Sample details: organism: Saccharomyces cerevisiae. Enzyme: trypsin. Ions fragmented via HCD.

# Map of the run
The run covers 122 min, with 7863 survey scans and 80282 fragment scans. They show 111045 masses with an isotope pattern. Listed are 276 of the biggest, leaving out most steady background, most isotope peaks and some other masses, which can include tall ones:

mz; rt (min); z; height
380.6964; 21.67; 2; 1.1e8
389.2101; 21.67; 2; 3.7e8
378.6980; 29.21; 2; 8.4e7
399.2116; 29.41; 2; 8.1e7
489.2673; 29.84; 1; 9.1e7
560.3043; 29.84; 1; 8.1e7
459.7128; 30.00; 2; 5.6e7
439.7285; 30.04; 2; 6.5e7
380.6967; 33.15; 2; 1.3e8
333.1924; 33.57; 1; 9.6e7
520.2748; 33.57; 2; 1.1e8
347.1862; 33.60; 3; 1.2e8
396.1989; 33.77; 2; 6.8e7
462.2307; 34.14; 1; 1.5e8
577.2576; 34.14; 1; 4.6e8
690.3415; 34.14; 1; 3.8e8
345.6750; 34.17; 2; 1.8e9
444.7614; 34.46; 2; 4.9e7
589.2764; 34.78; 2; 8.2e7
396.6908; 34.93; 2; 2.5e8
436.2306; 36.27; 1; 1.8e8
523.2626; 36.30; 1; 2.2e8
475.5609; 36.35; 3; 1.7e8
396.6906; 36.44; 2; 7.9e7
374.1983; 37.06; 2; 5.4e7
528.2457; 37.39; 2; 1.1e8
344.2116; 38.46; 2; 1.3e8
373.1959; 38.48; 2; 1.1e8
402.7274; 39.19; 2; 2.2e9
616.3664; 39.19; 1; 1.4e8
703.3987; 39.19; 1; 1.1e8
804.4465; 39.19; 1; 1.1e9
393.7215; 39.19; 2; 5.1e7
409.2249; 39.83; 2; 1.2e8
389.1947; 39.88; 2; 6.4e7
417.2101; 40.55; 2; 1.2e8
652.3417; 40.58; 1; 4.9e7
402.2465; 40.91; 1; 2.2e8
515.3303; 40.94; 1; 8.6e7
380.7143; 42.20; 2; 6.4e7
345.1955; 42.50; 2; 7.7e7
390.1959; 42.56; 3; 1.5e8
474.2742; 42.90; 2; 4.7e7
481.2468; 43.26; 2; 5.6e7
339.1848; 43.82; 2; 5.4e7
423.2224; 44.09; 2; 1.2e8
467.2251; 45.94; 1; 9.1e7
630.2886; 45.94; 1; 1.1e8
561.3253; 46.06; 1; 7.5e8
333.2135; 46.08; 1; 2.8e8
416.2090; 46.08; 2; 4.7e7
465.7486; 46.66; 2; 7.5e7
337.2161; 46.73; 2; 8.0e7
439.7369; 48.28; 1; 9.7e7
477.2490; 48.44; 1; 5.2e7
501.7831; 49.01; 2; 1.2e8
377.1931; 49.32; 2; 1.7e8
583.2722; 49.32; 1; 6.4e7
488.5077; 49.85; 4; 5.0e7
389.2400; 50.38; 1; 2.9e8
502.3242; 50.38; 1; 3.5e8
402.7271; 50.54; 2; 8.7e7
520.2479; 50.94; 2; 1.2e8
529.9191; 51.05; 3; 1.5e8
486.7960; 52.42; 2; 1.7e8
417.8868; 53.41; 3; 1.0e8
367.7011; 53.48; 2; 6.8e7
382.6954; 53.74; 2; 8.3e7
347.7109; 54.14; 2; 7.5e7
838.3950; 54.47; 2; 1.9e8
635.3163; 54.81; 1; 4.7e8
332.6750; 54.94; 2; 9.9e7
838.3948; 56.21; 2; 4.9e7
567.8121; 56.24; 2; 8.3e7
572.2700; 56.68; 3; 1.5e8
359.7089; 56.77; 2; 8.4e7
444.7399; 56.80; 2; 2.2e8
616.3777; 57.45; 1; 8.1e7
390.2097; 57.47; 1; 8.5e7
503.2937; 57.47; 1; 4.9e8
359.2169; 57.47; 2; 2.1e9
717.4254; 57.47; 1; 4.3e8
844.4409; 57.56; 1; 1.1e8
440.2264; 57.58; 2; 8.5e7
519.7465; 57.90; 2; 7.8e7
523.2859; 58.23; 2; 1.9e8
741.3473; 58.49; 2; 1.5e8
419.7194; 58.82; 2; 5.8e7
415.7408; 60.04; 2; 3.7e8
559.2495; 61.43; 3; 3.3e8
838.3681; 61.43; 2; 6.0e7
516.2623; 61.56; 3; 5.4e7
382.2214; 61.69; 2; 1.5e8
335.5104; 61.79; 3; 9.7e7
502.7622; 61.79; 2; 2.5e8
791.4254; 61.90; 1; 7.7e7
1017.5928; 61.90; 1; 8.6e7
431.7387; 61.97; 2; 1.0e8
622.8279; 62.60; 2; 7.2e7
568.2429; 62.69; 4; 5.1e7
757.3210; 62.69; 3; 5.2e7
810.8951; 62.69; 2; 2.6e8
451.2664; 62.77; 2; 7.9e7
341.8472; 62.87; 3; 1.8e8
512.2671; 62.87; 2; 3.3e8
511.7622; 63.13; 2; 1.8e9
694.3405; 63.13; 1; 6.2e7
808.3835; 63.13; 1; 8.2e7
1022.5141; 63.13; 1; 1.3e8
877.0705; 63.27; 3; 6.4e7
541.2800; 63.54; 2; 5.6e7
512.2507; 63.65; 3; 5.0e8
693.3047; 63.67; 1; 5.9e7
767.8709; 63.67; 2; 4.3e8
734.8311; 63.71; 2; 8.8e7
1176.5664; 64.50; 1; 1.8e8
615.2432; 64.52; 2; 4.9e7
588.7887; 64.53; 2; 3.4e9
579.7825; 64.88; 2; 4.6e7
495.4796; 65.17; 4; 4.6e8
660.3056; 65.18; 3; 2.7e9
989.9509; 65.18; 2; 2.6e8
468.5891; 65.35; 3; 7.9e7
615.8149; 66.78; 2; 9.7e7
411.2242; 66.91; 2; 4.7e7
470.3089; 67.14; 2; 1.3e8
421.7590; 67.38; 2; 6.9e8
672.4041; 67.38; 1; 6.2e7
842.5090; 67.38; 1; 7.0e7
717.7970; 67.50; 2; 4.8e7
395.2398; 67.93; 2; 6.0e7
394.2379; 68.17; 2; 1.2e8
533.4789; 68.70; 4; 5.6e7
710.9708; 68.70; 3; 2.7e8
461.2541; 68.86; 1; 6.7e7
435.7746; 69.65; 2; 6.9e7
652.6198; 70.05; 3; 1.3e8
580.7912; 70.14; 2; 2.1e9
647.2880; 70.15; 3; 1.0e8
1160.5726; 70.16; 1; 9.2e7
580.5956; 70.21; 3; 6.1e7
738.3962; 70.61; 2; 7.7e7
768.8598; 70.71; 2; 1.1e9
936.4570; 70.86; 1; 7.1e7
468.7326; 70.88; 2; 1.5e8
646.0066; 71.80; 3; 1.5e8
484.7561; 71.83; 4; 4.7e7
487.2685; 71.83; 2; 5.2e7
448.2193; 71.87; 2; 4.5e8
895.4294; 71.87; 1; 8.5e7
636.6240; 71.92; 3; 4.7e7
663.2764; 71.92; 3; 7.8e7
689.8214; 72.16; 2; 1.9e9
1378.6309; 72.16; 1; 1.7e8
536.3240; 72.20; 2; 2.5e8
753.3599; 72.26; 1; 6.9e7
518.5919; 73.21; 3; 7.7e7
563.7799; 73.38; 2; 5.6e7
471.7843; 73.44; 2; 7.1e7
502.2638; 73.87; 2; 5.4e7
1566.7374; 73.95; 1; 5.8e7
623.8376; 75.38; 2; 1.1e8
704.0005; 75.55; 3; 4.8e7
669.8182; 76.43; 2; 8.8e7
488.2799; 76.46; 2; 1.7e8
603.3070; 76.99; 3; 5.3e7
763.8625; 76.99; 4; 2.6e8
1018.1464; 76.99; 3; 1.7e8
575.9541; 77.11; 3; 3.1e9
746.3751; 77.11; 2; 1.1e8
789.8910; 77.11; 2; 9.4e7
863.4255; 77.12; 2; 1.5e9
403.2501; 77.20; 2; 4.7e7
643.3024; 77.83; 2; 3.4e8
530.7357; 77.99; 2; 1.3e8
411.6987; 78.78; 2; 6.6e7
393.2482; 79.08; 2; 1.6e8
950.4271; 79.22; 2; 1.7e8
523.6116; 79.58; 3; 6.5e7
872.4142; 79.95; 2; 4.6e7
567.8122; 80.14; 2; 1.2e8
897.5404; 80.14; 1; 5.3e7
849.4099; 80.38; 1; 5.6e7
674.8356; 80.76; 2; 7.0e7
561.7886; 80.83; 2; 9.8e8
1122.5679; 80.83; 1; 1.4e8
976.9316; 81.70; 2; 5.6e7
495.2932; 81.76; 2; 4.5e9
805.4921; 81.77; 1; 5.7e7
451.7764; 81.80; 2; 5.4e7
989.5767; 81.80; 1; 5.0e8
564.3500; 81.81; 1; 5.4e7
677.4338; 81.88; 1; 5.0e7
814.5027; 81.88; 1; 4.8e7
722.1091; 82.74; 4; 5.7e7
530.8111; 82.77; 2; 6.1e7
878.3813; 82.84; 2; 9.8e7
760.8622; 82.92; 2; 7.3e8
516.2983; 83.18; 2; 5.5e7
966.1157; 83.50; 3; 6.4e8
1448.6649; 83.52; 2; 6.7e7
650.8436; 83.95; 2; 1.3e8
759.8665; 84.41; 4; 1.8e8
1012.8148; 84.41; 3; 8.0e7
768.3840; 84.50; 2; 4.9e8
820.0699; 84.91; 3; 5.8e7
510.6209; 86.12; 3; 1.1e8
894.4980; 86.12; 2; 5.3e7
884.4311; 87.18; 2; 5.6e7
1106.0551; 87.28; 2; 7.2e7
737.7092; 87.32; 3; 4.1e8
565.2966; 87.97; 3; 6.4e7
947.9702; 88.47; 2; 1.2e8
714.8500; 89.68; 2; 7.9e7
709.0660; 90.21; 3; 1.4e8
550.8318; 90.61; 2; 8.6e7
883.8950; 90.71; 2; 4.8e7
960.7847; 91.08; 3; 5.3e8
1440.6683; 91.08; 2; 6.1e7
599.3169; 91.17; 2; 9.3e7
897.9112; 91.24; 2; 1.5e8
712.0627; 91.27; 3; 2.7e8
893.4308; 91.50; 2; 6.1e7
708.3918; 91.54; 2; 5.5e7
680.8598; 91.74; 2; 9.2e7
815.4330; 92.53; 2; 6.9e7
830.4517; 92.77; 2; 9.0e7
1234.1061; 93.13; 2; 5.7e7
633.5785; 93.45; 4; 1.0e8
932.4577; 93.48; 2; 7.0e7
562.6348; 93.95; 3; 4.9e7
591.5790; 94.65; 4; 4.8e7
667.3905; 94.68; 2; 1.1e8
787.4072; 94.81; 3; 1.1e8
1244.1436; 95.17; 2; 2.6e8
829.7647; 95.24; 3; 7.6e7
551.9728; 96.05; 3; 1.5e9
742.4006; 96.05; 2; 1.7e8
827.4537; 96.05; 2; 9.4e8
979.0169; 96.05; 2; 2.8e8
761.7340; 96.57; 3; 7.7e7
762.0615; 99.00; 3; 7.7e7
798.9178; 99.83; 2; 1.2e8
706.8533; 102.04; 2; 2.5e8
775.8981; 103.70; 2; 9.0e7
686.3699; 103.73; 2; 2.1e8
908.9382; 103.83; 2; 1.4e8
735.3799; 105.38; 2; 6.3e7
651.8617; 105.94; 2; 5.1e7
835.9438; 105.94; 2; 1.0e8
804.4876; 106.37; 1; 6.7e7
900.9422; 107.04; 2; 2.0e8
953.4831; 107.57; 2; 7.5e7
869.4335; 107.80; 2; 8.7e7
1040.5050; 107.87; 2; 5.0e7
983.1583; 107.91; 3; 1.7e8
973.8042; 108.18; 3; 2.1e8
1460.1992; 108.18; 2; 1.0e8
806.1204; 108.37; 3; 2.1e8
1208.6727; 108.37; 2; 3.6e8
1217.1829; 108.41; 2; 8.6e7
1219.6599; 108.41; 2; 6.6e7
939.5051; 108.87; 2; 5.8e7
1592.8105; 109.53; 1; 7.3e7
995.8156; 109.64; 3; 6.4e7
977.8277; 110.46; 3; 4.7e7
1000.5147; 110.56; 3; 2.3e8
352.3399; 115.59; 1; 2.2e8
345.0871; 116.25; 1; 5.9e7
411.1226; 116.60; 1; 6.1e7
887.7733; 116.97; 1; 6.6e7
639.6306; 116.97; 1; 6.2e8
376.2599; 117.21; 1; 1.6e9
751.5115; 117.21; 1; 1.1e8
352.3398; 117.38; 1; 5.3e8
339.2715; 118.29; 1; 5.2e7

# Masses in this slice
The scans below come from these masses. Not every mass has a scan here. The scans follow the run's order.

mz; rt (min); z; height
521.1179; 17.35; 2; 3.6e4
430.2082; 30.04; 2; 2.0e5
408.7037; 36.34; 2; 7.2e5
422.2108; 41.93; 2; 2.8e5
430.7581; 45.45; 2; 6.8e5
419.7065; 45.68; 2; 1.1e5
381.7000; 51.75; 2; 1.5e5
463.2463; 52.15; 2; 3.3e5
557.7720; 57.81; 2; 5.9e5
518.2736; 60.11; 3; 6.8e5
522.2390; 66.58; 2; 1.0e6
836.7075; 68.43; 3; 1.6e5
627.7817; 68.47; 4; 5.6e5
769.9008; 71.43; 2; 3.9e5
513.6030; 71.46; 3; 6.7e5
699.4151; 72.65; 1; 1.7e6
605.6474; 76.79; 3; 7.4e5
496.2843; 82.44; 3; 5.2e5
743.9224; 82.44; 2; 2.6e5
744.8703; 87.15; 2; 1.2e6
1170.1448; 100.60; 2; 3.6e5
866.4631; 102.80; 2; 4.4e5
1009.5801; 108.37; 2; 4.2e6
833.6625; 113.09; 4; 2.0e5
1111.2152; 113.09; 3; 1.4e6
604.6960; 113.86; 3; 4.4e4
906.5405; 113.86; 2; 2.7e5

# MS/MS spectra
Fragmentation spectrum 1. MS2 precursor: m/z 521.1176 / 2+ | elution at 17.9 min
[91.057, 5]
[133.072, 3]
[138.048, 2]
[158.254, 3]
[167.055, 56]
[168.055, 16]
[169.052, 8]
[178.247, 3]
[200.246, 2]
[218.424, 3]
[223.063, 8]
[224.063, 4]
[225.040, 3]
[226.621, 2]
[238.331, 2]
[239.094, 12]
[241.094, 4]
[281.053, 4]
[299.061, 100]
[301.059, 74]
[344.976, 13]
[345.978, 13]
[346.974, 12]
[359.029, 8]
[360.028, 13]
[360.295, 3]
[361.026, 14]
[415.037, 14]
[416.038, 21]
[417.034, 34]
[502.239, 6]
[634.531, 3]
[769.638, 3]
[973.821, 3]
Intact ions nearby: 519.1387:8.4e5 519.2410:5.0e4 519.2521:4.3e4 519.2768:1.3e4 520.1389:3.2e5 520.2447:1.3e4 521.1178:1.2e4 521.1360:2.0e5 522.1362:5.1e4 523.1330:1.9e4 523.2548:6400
Peak identities: none
Peptide candidates: unidentified

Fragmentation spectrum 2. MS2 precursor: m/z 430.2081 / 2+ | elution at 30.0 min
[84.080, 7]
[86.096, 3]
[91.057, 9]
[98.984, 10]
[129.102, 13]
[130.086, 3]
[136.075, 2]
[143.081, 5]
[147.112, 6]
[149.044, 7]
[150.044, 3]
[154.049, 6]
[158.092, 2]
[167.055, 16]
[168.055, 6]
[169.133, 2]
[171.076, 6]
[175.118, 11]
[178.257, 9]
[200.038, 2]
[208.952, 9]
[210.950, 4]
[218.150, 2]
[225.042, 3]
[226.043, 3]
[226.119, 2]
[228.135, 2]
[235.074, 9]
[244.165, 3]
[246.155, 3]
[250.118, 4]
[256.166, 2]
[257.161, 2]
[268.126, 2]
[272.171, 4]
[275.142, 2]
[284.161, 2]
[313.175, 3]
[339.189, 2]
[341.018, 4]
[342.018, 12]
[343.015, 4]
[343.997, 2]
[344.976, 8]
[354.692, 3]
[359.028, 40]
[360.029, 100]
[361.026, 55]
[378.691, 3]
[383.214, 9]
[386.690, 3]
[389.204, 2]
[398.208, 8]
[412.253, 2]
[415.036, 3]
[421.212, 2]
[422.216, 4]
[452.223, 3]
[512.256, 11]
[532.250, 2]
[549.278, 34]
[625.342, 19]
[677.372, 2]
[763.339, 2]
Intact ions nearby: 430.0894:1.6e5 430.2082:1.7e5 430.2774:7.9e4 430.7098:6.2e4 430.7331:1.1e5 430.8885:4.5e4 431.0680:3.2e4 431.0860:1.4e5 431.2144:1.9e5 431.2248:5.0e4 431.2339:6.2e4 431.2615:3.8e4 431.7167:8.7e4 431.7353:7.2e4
Peak identities: 175.118 [y1], 246.155 [y2], 383.214 [y3], 512.256 [y4], 625.342 [y5], 313.175 [y5^2], 386.690 [y6^2], 235.074 [b2], 158.092 [y1-17], 354.692 [y6-64^2], 171.076 [b2-64], 284.161 [b3-64], 398.208 [precursor-64^2], 86.096 [imm. L/I]
Peptide candidates: {"SM(ox)IEHAR": "90%"}

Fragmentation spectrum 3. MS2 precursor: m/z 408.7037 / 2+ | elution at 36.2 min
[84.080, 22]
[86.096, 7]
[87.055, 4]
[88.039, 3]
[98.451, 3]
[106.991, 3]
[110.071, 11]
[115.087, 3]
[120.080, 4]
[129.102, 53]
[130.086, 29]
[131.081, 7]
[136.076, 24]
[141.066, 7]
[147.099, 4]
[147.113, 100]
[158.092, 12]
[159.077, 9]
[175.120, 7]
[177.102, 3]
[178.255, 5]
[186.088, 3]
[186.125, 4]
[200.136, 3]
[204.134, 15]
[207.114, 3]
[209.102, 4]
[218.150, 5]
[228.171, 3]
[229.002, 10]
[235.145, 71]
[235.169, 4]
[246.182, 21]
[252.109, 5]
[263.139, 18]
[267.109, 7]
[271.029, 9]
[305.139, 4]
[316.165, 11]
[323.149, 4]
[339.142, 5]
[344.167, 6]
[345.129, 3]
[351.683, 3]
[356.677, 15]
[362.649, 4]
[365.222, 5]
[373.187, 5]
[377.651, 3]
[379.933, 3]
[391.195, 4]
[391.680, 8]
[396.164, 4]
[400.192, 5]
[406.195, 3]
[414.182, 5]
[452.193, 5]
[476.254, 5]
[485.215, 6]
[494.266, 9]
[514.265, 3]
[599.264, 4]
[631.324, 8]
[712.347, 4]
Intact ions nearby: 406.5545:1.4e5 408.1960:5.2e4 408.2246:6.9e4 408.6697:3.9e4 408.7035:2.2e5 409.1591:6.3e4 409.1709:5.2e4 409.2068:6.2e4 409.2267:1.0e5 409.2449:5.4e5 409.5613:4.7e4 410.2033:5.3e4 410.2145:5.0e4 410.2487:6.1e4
Peak identities: 147.113 [y1], 218.150 [y2], 365.222 [y3], 494.266 [y4], 631.324 [y5], 316.165 [y5^2], 351.683 [y6^2], 186.088 [b2], 323.149 [b3], 452.193 [b4], 599.264 [b5], 129.102 [y1-18], 130.086 [y1-17], 476.254 [y4-18], 305.139 [b3-18], 87.055 [a1], 158.092 [a2], 400.192 [precursor-17^2], 414.182 [int(HEF)], 485.215 [int(AHEF)], 84.080 [imm. K-17], 110.071 [imm. H], 120.080 [imm. F]
Peptide candidates: {"NAHEFAK": "99%"}

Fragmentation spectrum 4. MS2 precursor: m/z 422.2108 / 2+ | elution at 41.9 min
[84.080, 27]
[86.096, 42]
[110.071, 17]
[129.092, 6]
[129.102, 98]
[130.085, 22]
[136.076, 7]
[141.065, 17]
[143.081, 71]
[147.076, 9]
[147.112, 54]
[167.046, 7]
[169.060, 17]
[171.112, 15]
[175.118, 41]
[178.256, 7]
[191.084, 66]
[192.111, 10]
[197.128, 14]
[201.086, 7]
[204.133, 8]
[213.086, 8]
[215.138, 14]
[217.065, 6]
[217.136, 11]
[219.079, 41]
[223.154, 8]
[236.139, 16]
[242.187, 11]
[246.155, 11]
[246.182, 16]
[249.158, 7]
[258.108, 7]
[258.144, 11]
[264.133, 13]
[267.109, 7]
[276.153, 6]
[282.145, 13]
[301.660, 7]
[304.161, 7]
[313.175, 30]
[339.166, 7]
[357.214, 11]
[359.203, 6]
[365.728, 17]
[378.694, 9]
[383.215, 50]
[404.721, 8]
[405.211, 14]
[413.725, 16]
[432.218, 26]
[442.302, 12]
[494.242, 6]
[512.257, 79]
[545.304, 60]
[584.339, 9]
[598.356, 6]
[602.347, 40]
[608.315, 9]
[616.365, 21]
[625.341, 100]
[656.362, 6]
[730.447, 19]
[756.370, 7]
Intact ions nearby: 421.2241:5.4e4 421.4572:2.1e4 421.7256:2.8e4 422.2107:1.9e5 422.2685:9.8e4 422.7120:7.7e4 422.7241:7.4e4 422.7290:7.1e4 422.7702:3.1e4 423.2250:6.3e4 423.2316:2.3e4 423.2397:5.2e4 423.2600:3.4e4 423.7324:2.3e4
Against scan 2, this peptide measures about 15.99 Da lighter. The peaks in common include scan 2's y1, y2, y3, y4, y5 and y5^2. Shifted by that mass, divided by the ion's charge: scan 2's b2 to 219.079, y6^2 to 378.694.
Peak identities: 175.118 [y1], 246.155 [y2], 383.215 [y3], 512.257 [y4], 625.341 [y5], 313.175 [y5^2], 378.694 [y6^2], 219.079 [b2], 494.242 [y4-18], 608.315 [y5-17], 191.084 [a2], 86.096 [imm. L/I], 110.071 [imm. H]
Peptide candidates: {"SMIEHAR": "99%"}

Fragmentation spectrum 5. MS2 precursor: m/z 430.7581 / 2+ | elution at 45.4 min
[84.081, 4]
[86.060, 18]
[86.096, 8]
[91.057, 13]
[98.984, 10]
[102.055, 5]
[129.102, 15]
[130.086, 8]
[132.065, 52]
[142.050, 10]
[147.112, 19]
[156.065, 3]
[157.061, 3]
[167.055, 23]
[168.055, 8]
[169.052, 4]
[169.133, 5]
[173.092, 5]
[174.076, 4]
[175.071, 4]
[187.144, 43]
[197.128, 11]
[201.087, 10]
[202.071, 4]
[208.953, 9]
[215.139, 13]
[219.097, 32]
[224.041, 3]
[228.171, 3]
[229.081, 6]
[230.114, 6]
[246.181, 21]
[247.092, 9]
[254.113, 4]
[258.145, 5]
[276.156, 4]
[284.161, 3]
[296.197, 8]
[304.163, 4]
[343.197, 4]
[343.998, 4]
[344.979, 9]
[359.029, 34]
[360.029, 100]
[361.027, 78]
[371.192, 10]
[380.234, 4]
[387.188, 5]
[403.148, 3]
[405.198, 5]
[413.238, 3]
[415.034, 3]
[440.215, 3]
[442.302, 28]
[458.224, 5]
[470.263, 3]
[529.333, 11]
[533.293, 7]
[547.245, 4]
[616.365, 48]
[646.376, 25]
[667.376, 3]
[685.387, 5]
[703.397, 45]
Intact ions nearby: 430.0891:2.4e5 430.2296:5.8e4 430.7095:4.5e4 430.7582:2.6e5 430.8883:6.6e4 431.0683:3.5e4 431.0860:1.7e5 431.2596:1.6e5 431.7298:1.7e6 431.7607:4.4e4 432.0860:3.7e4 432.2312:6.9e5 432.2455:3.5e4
Peak identities: 147.112 [y1], 276.156 [y2], 405.198 [y3], 533.293 [y4], 646.376 [y5], 380.234 [y6^2], 215.139 [b2], 129.102 [y1-18], 130.086 [y1-17], 258.145 [y2-18], 387.188 [y3-18], 197.128 [b2-18], 187.144 [a2], 84.081 [imm. K-17], 86.096 [imm. L/I], 102.055 [imm. E]
Peptide candidates: {"TLLKEEK": "99%"}

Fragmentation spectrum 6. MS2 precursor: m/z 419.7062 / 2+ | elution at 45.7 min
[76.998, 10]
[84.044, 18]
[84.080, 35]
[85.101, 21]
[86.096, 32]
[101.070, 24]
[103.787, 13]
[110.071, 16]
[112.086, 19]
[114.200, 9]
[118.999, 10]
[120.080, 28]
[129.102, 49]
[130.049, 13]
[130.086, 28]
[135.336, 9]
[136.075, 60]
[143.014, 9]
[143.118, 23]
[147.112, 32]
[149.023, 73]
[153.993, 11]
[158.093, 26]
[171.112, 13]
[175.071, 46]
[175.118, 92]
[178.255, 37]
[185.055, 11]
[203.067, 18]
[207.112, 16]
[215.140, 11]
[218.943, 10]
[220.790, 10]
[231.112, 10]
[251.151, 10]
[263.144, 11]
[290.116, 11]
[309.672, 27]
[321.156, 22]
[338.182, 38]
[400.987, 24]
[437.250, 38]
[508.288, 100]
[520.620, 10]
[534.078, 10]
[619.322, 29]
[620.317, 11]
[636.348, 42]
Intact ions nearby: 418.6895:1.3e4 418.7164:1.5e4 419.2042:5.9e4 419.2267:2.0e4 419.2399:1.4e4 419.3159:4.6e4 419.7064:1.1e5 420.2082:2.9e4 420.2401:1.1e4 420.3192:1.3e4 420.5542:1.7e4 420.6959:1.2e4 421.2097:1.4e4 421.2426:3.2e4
Peak identities: 175.118 [y1], 338.182 [y2], 437.250 [y3], 508.288 [y4], 636.348 [y5], 203.067 [b2], 158.093 [y1-17], 321.156 [y2-17], 619.322 [y5-17], 185.055 [b2-18], 175.071 [a2], 143.118 [int(AV-28)], 171.112 [int(AV)], 84.044 [imm. Q-17], 101.070 [imm. Q], 112.086 [imm. R-17], 136.075 [imm. Y]
Peptide candidates: {"DSQAVYR": "99%"}

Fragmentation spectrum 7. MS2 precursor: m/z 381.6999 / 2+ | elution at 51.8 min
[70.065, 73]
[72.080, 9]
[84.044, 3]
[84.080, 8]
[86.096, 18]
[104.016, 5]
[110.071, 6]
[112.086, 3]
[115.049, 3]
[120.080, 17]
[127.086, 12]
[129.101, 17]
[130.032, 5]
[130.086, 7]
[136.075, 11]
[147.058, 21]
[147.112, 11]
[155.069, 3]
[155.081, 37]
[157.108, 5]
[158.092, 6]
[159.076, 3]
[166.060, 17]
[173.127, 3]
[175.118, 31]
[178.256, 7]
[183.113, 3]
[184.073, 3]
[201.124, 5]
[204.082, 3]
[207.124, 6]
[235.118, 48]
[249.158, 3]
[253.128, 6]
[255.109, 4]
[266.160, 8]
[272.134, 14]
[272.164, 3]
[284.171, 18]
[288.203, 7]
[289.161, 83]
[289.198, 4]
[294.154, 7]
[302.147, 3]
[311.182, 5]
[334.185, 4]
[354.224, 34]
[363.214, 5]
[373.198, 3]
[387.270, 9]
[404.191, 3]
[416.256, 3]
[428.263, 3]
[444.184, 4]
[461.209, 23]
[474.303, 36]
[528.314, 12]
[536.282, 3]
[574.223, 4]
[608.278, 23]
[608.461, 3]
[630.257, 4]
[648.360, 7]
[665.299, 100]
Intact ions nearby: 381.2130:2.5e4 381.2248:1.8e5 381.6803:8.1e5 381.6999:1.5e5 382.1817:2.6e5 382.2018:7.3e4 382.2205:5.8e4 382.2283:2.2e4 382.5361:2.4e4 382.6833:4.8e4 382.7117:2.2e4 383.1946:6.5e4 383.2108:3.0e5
Peak identities: 175.118 [y1], 288.203 [y2], 387.270 [y3], 474.303 [y4], 115.049 [b2], 157.108 [y1-18], 158.092 [y1-17], 72.080 [imm. V], 86.096 [imm. L/I], 112.086 [imm. R-17]
Peptide candidates: {"GGC[+71.0371]SVLR": "90%"}

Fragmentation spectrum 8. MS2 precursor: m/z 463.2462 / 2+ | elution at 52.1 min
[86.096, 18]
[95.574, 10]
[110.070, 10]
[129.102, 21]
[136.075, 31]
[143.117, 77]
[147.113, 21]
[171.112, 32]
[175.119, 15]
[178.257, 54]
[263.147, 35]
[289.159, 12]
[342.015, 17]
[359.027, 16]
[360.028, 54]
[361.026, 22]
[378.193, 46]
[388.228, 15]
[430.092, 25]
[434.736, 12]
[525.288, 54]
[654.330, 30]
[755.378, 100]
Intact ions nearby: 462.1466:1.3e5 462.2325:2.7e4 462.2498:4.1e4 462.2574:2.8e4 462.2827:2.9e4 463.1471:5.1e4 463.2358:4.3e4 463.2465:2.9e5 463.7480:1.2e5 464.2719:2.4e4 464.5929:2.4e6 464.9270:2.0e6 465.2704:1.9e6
Peak identities: 175.119 [y1], 289.159 [y2], 388.228 [y3], 525.288 [y4], 263.147 [y4^2], 654.330 [y5], 755.378 [y6], 378.193 [y6^2], 434.736 [y7^2], 171.112 [b2], 143.117 [a2], 86.096 [imm. L/I], 110.070 [imm. H]
Peptide candidates: {"GITEHVNR": "99%"}

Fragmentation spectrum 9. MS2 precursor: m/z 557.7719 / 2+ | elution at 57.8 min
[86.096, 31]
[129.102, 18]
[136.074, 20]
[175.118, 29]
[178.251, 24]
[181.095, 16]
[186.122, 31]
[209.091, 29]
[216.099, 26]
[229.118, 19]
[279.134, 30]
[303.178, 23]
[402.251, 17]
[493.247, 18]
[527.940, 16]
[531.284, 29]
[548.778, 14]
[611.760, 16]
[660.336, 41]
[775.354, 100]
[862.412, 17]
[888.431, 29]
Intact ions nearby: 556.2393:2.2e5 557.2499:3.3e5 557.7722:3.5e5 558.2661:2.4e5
Peak identities: 175.118 [y1], 303.178 [y2], 402.251 [y3], 531.284 [y4], 660.336 [y5], 775.354 [y6], 888.431 [y7], 493.247 [y8^2], 209.091 [b2-18], 548.778 [precursor-18^2], 229.118 [int(ID)], 86.096 [imm. L/I]
Peptide candidates: {"EPIDEEVQR": "99%"}

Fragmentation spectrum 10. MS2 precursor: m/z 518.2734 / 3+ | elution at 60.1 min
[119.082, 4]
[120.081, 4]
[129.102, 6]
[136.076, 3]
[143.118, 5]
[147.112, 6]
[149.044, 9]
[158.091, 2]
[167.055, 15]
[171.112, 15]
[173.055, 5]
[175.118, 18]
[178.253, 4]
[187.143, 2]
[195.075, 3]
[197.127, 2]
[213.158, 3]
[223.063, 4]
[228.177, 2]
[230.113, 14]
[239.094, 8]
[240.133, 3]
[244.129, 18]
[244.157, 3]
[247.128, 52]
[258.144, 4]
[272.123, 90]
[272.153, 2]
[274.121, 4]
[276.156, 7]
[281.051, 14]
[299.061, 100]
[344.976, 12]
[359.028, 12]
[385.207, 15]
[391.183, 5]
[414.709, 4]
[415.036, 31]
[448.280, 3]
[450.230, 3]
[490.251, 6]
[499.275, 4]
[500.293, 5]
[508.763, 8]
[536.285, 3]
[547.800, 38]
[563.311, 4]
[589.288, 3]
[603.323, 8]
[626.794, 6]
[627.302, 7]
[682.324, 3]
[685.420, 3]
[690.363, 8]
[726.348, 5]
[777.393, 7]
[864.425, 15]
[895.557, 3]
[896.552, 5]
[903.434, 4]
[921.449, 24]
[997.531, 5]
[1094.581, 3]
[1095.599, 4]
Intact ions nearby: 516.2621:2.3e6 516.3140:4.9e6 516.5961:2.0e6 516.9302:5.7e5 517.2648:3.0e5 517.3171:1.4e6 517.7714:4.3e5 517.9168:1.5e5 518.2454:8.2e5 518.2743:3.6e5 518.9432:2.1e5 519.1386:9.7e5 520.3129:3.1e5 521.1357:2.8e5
Peak identities: 175.118 [y1], 450.230 [y4], 563.311 [y5], 997.531 [y9], 499.275 [y9^2], 1094.581 [y10], 547.800 [y10^2], 230.113 [b2], 158.091 [y1-17], 603.323 [y11-17^2]
Peptide candidates: {"TQTQPPSHLLSTSR": "90%"}
Another precursor seems to contribute: LGSSSLVDEK (2+, m/z 517.77): 147.112 [y1], 171.112 [b2], 258.144 [b3], 276.156 [y2], 391.183 [y3], 490.251 [y4], 690.363 [y6], 777.393 [y7], 864.425 [y8], 921.449 [y9]

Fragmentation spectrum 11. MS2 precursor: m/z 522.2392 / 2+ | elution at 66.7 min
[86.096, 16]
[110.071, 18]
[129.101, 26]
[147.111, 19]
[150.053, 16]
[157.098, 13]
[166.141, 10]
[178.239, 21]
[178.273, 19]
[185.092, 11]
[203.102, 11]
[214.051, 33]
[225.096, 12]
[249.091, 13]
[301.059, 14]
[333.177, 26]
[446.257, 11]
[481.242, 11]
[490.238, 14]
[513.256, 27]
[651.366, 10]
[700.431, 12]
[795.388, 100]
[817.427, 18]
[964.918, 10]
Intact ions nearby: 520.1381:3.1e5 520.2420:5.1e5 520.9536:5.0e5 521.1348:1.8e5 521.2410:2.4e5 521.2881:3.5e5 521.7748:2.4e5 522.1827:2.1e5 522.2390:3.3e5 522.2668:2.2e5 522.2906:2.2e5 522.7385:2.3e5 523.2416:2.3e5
Peak identities: 147.111 [y1], 333.177 [y3], 446.257 [y4], 795.388 [y7], 249.091 [b2], 129.101 [y1-18], 185.092 [b2-64], 490.238 [precursor-64^2], 86.096 [imm. L/I]
Peptide candidates: {"TM(ox)SDFLGEK": "98%"}

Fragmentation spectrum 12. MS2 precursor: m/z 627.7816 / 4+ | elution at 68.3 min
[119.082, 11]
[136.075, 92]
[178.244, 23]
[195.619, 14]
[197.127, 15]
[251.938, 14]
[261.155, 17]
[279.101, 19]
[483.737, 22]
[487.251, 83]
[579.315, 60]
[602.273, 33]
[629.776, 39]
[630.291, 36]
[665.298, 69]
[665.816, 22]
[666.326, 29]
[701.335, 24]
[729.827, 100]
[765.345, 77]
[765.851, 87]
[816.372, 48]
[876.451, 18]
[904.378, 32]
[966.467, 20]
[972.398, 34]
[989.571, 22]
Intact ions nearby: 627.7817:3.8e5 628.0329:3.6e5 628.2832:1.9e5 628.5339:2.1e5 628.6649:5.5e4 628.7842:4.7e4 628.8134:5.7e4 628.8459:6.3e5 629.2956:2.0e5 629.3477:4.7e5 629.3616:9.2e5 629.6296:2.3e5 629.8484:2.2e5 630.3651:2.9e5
Peak identities: 261.155 [y2], 487.251 [y4], 602.273 [y5], 701.335 [y6], 816.372 [y7], 666.326 [b6], 966.467 [b8], 483.737 [b8^2], 629.776 [b10^2], 665.298 [b11^2], 729.827 [b12^2], 765.345 [b13^2], 904.378 [b15^2], 136.075 [imm. Y], 765.851 [b13^2 M+1]
Peptide candidates: {"RSHGEVHYYEAEAYDVDPENK": "99%"}

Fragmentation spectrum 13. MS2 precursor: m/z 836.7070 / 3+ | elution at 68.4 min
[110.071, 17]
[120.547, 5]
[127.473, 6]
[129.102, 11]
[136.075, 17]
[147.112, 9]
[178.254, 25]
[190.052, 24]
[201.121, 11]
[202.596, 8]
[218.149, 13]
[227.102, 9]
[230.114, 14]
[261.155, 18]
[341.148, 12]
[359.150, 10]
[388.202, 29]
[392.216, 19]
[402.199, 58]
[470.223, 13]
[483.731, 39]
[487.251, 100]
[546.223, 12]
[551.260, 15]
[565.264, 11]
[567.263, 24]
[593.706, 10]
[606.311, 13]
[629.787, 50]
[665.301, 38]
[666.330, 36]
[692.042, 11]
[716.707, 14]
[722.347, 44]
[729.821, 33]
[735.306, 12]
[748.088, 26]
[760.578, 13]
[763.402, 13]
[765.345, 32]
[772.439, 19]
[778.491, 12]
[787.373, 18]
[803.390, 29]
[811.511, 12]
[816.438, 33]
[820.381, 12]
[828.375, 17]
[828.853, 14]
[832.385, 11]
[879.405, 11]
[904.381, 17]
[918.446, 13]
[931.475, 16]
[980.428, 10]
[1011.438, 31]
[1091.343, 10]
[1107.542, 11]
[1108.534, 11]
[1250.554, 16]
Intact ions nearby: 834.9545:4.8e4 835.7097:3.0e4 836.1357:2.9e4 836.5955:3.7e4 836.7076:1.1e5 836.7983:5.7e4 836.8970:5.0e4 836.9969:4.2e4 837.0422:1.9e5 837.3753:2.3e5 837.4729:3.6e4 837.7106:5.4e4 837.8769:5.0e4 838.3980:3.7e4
The same neutral mass as scan 12, in a different charge state and at about the same time. Recurring here: scan 12's b8^2, b10^2, b11^2, b12^2, b13^2, b15^2, y2 and y4.
Peak identities: 147.112 [y1], 261.155 [y2], 487.251 [y4], 1250.554 [y11], 567.263 [b5], 666.330 [b6], 803.390 [b7], 402.199 [b7^2], 483.731 [b8^2], 565.264 [b9^2], 629.787 [b10^2], 665.301 [b11^2], 729.821 [b12^2], 765.345 [b13^2], 904.381 [b15^2], 1011.438 [b17^2], 129.102 [y1-18], 470.223 [y4-17], 227.102 [int(PE)], 341.148 [int(PEN)], 110.071 [imm. H], 136.075 [imm. Y]
Peptide candidates: {"RSHGEVHYYEAEAYDVDPENK": "99%"}

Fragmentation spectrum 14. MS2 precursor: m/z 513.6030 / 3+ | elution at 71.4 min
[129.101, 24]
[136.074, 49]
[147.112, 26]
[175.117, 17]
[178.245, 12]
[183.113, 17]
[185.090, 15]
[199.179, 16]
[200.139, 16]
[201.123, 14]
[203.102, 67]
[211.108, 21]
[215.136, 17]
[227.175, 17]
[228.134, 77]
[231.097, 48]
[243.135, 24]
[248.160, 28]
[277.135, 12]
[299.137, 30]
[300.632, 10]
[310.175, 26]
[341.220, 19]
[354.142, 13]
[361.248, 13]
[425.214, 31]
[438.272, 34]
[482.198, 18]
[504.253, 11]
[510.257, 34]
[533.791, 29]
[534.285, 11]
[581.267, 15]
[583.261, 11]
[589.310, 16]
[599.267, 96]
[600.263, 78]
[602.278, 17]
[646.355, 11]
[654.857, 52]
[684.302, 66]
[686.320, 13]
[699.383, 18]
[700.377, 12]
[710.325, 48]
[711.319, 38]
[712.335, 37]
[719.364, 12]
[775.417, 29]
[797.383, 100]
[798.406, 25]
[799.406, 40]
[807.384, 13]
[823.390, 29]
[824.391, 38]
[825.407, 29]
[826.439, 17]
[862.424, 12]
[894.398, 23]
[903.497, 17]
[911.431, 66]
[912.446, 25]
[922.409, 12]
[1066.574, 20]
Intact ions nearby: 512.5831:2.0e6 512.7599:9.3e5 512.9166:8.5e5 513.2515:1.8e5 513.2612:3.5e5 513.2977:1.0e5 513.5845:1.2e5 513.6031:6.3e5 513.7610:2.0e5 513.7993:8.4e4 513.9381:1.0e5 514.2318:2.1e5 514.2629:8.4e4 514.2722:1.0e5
Peak identities: 147.112 [y1], 248.160 [y2], 361.248 [y3], 775.417 [y7], 903.497 [y8], 1066.574 [y9], 533.791 [y9^2], 654.857 [y11^2], 719.364 [y12^2], 231.097 [b2], 129.101 [y1-18], 589.310 [y10-18^2], 581.267 [b10-17^2], 203.102 [a2], 136.074 [imm. Y]
Peptide candidates: {"TELEYKDDALITK": "99%"}

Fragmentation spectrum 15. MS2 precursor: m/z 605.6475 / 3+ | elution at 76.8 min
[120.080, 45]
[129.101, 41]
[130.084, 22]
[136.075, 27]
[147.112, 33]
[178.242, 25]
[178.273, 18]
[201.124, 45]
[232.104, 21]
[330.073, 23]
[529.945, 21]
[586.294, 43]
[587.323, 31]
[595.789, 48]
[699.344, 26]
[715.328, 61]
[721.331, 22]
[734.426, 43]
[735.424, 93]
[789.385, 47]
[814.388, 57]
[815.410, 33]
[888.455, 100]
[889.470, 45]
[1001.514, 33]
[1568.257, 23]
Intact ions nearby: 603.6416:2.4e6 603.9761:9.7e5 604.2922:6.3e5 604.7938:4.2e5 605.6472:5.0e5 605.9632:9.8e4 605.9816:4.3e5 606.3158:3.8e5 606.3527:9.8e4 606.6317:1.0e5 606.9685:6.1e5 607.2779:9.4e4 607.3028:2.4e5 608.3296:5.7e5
Peak identities: 147.112 [y1], 587.323 [y5], 789.385 [y7], 888.455 [y8], 715.328 [b6], 814.388 [b7], 129.101 [y1-18], 130.084 [y1-17], 201.124 [a2], 120.080 [imm. F]
Peptide candidates: {"DIKDENVIVDSHGFVK": "90%"}

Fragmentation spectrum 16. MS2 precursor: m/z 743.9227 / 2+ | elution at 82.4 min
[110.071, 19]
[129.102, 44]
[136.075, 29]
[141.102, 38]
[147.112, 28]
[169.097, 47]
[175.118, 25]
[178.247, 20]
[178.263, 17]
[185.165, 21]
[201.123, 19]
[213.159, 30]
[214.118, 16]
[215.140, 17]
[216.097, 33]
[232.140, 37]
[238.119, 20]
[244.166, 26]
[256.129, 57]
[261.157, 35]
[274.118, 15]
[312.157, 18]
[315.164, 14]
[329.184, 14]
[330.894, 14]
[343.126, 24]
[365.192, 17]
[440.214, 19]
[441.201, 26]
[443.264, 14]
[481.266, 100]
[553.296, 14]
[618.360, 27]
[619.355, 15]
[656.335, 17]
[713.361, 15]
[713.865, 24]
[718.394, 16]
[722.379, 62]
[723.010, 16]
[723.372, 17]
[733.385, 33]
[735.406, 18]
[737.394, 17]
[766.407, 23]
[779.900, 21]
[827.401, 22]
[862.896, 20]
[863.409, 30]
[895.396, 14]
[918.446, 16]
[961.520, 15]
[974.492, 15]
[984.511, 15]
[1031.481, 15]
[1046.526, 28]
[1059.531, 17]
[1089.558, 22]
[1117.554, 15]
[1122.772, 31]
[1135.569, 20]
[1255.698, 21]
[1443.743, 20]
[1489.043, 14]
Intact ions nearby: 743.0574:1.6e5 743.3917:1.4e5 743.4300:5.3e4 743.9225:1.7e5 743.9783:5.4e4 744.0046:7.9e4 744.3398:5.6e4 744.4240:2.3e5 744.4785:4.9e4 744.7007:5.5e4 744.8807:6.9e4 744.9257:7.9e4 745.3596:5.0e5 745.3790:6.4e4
Peak identities: 175.118 [y1], 232.140 [y2], 718.394 [y6], 961.520 [y8], 481.266 [y8^2], 213.159 [b2], 1255.698 [b11], 1059.531 [y9-17], 619.355 [b11-18^2], 185.165 [a2], 735.406 [precursor-17^2]
Peptide candidates: {"VIVVDSRPLFEGR": "90%"}

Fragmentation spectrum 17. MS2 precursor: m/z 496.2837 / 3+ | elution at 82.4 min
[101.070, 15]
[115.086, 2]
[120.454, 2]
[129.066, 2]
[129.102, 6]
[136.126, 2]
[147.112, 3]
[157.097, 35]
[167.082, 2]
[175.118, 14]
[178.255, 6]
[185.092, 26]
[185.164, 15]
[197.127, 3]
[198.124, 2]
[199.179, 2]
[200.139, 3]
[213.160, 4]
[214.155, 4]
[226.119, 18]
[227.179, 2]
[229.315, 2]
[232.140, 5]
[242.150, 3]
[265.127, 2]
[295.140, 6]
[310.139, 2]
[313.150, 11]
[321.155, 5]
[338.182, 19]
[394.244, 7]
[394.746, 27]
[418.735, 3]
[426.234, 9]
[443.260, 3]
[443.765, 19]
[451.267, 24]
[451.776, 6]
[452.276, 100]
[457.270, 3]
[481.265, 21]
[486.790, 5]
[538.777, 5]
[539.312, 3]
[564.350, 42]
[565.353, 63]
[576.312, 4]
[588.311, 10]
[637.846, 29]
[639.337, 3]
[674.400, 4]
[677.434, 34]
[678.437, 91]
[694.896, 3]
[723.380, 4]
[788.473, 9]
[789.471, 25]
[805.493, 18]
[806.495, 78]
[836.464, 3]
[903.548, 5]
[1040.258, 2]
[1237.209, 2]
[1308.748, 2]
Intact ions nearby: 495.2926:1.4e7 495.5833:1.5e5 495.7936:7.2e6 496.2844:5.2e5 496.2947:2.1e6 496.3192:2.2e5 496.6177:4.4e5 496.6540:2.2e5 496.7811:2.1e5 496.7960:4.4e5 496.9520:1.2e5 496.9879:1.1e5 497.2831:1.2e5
Same neutral mass as scan 16, at another charge and at about the same time. Recurring here: that scan's b2, y1, y2 and y8^2.
Peak identities: 175.118 [y1], 232.140 [y2], 481.265 [y8^2], 538.777 [y9^2], 588.311 [y10^2], 637.846 [y11^2], 213.160 [b2], 185.164 [a2]
Peptide candidates: {"VIVVDSRPLFEGR": "90%"}
Another precursor seems to contribute: SPQLLIYR (2+, m/z 495.29): 185.092 [b2], 313.150 [b3], 338.182 [y2], 426.234 [b4], 451.267 [y3], 564.350 [y4], 677.434 [y5], 805.493 [y6]

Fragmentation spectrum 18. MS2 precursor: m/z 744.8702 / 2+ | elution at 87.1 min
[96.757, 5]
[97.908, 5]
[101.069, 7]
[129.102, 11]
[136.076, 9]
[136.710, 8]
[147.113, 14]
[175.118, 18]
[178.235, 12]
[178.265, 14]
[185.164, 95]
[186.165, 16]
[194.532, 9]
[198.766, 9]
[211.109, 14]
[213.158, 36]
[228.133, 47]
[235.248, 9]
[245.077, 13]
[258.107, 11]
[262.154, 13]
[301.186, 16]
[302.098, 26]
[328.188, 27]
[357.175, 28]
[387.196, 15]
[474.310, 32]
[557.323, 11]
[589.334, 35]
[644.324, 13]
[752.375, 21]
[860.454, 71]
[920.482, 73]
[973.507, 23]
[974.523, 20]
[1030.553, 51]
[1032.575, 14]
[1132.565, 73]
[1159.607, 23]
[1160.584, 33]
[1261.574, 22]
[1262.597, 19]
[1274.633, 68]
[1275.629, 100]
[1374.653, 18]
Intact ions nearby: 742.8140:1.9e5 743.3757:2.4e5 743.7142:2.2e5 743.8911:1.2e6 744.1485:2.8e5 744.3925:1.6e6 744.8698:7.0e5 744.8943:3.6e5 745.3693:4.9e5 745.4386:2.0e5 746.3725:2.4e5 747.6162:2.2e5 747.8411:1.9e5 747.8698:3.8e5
Peak identities: 175.118 [y1], 589.334 [y5], 920.482 [y8], 1132.565 [y10], 228.133 [b2], 357.175 [b3], 211.109 [b2-17]
Peptide candidates: {"VQEPDPFSTIEAR": "85%"}

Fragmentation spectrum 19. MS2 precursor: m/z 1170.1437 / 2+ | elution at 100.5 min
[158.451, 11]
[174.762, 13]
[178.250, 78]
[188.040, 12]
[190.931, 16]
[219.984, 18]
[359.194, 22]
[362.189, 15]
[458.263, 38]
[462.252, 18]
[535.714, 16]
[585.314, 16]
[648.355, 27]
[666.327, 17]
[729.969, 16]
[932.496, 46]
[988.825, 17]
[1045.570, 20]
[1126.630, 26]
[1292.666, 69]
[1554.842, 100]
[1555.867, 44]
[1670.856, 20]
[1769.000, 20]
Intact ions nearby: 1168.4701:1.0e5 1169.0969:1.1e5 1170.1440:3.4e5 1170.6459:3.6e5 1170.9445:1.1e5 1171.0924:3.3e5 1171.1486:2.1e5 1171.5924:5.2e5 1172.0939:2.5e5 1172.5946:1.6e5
Peak identities: 462.252 [y4], 648.355 [y6], 932.496 [y9], 1045.570 [y10], 1554.842 [y15]
Peptide candidates: {"ISSIAVVDPQGNLIGNISVTDVK": "60%"}

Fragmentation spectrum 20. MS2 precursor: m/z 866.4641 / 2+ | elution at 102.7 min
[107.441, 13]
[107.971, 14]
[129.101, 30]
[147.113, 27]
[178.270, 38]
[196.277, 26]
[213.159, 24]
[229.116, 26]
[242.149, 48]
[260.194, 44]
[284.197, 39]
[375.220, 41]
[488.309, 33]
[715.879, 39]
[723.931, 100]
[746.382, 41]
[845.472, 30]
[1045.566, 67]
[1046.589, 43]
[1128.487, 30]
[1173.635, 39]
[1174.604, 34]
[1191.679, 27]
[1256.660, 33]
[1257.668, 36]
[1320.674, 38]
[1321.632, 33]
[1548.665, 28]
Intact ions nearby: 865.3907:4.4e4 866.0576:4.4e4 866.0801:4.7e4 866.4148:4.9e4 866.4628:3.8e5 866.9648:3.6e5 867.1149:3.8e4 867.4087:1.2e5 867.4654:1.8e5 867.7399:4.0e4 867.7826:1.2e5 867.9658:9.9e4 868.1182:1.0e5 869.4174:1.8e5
Peak identities: 147.113 [y1], 260.194 [y2], 375.220 [y3], 488.309 [y4], 746.382 [y6], 845.472 [y7], 1045.566 [y9], 1173.635 [y10], 1320.674 [y11], 284.197 [b3], 129.101 [y1-18]
Peptide candidates: {"GLLQM(ox)QSLVEELDLK": "99%"}

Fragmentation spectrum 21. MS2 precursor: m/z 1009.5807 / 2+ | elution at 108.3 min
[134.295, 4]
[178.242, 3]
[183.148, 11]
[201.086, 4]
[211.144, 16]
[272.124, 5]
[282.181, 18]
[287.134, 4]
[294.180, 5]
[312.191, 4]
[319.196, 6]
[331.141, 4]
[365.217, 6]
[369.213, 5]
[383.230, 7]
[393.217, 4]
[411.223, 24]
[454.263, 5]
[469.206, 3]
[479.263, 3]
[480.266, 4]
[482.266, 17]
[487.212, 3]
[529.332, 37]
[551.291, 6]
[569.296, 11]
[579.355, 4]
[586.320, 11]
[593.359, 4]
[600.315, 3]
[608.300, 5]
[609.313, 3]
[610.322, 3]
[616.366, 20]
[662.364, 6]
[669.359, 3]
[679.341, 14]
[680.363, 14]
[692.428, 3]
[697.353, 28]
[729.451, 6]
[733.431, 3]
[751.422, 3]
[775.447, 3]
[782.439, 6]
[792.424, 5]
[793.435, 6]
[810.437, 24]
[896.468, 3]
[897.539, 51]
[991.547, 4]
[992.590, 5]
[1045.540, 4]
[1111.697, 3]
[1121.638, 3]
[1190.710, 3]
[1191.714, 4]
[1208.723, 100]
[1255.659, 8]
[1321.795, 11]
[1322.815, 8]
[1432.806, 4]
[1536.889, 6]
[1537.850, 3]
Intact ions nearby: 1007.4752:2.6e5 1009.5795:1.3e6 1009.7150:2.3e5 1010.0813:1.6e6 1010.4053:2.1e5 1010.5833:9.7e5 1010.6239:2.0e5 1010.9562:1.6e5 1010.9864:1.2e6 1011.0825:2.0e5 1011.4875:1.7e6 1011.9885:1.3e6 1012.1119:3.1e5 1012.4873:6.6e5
Peak identities: 319.196 [y3], 529.332 [y5], 616.366 [y6], 729.451 [y7], 897.539 [y9], 1208.723 [y12], 1321.795 [y13], 1536.889 [y15], 211.144 [b2], 282.181 [b3], 411.223 [b4], 482.266 [b5], 569.296 [b6], 697.353 [b7], 810.437 [b8], 1121.638 [b11], 1190.710 [y12-18], 1191.714 [y12-17], 393.217 [b4-18], 551.291 [b6-18], 679.341 [b7-18], 792.424 [b8-18], 183.148 [a2], 383.230 [a4], 454.263 [a5], 669.359 [a7], 782.439 [a8], 201.086 [int(AE)], 272.124 [int(AEA)], 287.134 [int(ASQ)], 294.180 [int(IPT-18)], 312.191 [int(IPT)], 369.213 [int(PALS)]
Peptide candidates: {"PLAEASQIPTIPALSPLTAK": "99%"}

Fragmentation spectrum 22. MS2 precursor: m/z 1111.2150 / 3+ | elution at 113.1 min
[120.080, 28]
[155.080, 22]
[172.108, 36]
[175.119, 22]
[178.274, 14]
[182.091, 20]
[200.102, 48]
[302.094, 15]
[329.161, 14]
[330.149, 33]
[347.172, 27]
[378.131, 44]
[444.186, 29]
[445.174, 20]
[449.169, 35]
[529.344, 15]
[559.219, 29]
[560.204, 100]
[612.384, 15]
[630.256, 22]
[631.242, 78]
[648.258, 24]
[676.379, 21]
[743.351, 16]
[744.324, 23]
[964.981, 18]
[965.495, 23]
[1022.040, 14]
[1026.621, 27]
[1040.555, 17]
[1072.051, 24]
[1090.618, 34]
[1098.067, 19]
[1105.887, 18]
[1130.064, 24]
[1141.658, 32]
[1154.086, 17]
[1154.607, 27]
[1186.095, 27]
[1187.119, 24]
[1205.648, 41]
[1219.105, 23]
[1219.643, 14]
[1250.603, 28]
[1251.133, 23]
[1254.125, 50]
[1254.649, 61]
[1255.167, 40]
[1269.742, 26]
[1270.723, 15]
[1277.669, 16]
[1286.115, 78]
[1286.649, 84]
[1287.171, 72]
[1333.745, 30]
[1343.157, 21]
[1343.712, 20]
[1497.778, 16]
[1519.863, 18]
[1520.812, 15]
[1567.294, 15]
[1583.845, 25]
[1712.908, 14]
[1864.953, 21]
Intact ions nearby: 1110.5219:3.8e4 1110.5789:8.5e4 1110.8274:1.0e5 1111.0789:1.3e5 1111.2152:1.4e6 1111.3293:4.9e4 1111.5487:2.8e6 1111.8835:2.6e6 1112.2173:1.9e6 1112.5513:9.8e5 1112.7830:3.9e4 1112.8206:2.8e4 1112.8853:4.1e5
Peak identities: 175.119 [y1], 529.344 [y4], 676.379 [y5], 1090.618 [y9], 1205.648 [y10], 1333.745 [y11], 1583.845 [y13], 1712.908 [y14], 964.981 [y16^2], 1072.051 [y18^2], 1186.095 [y20^2], 1250.603 [y21^2], 200.102 [b2], 347.172 [b3], 648.258 [b6], 612.384 [y5-64], 1026.621 [y9-64], 1141.658 [y10-64], 1269.742 [y11-64], 1864.953 [y16-64], 182.091 [b2-18], 329.161 [b3-18], 330.149 [b3-17], 444.186 [b4-18], 445.174 [b4-17], 559.219 [b5-18], 560.204 [b5-17], 630.256 [b6-18], 631.242 [b6-17], 744.324 [b7-17], 172.108 [a2], 378.131 [int(FDD)], 120.080 [imm. F]
Peptide candidates: {"QAFDDAIAELDTLSEESYKDSTLIM(ox)QLLR": "99%"}

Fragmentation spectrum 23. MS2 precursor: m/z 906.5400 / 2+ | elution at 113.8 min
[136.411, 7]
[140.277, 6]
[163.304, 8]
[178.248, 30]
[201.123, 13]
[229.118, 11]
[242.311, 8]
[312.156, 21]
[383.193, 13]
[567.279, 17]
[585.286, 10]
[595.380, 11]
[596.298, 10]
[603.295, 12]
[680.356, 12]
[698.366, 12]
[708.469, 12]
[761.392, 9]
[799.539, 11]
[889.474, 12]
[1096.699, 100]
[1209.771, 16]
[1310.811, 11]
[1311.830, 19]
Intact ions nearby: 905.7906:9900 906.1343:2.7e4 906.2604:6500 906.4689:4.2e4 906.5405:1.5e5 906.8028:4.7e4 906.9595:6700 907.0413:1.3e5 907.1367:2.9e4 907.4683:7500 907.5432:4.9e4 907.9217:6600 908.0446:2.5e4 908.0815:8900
Peak identities: 799.539 [y7], 1096.699 [y10], 1209.771 [y11], 1310.811 [y12], 229.118 [b2], 603.295 [b6], 312.156 [b3-18], 383.193 [b4-18], 585.286 [b6-18], 698.366 [b7-18], 201.123 [a2], 595.380 [int(PSLLAL)]
Peptide candidates: {"EVTATTLPSLLALLLEK": "90%"}

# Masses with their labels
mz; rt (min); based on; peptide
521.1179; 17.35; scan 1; no label
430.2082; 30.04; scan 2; SM(ox)IEHAR
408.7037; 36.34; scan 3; NAHEFAK
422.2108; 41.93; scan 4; SMIEHAR
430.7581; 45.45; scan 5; TLLKEEK
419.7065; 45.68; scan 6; DSQAVYR
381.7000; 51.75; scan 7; GGC[+71.0371]SVLR
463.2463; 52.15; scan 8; GITEHVNR
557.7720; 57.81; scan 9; EPIDEEVQR
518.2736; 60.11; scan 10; TQTQPPSHLLSTSR
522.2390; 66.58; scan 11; TM(ox)SDFLGEK
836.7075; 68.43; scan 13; RSHGEVHYYEAEAYDVDPENK
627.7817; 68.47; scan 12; RSHGEVHYYEAEAYDVDPENK
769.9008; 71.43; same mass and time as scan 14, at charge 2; TELEYKDDALITK
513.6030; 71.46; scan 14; TELEYKDDALITK
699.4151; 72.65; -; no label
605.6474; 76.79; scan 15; DIKDENVIVDSHGFVK
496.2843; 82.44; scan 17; VIVVDSRPLFEGR
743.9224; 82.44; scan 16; VIVVDSRPLFEGR
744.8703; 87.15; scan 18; VQEPDPFSTIEAR
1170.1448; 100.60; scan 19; ISSIAVVDPQGNLIGNISVTDVK (uncertain)
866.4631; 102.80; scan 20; GLLQM(ox)QSLVEELDLK
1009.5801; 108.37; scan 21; PLAEASQIPTIPALSPLTAK
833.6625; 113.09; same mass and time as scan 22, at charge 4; QAFDDAIAELDTLSEESYKDSTLIM(ox)QLLR
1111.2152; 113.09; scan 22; QAFDDAIAELDTLSEESYKDSTLIM(ox)QLLR
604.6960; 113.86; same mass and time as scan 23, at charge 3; EVTATTLPSLLALLLEK
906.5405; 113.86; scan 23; EVTATTLPSLLALLLEK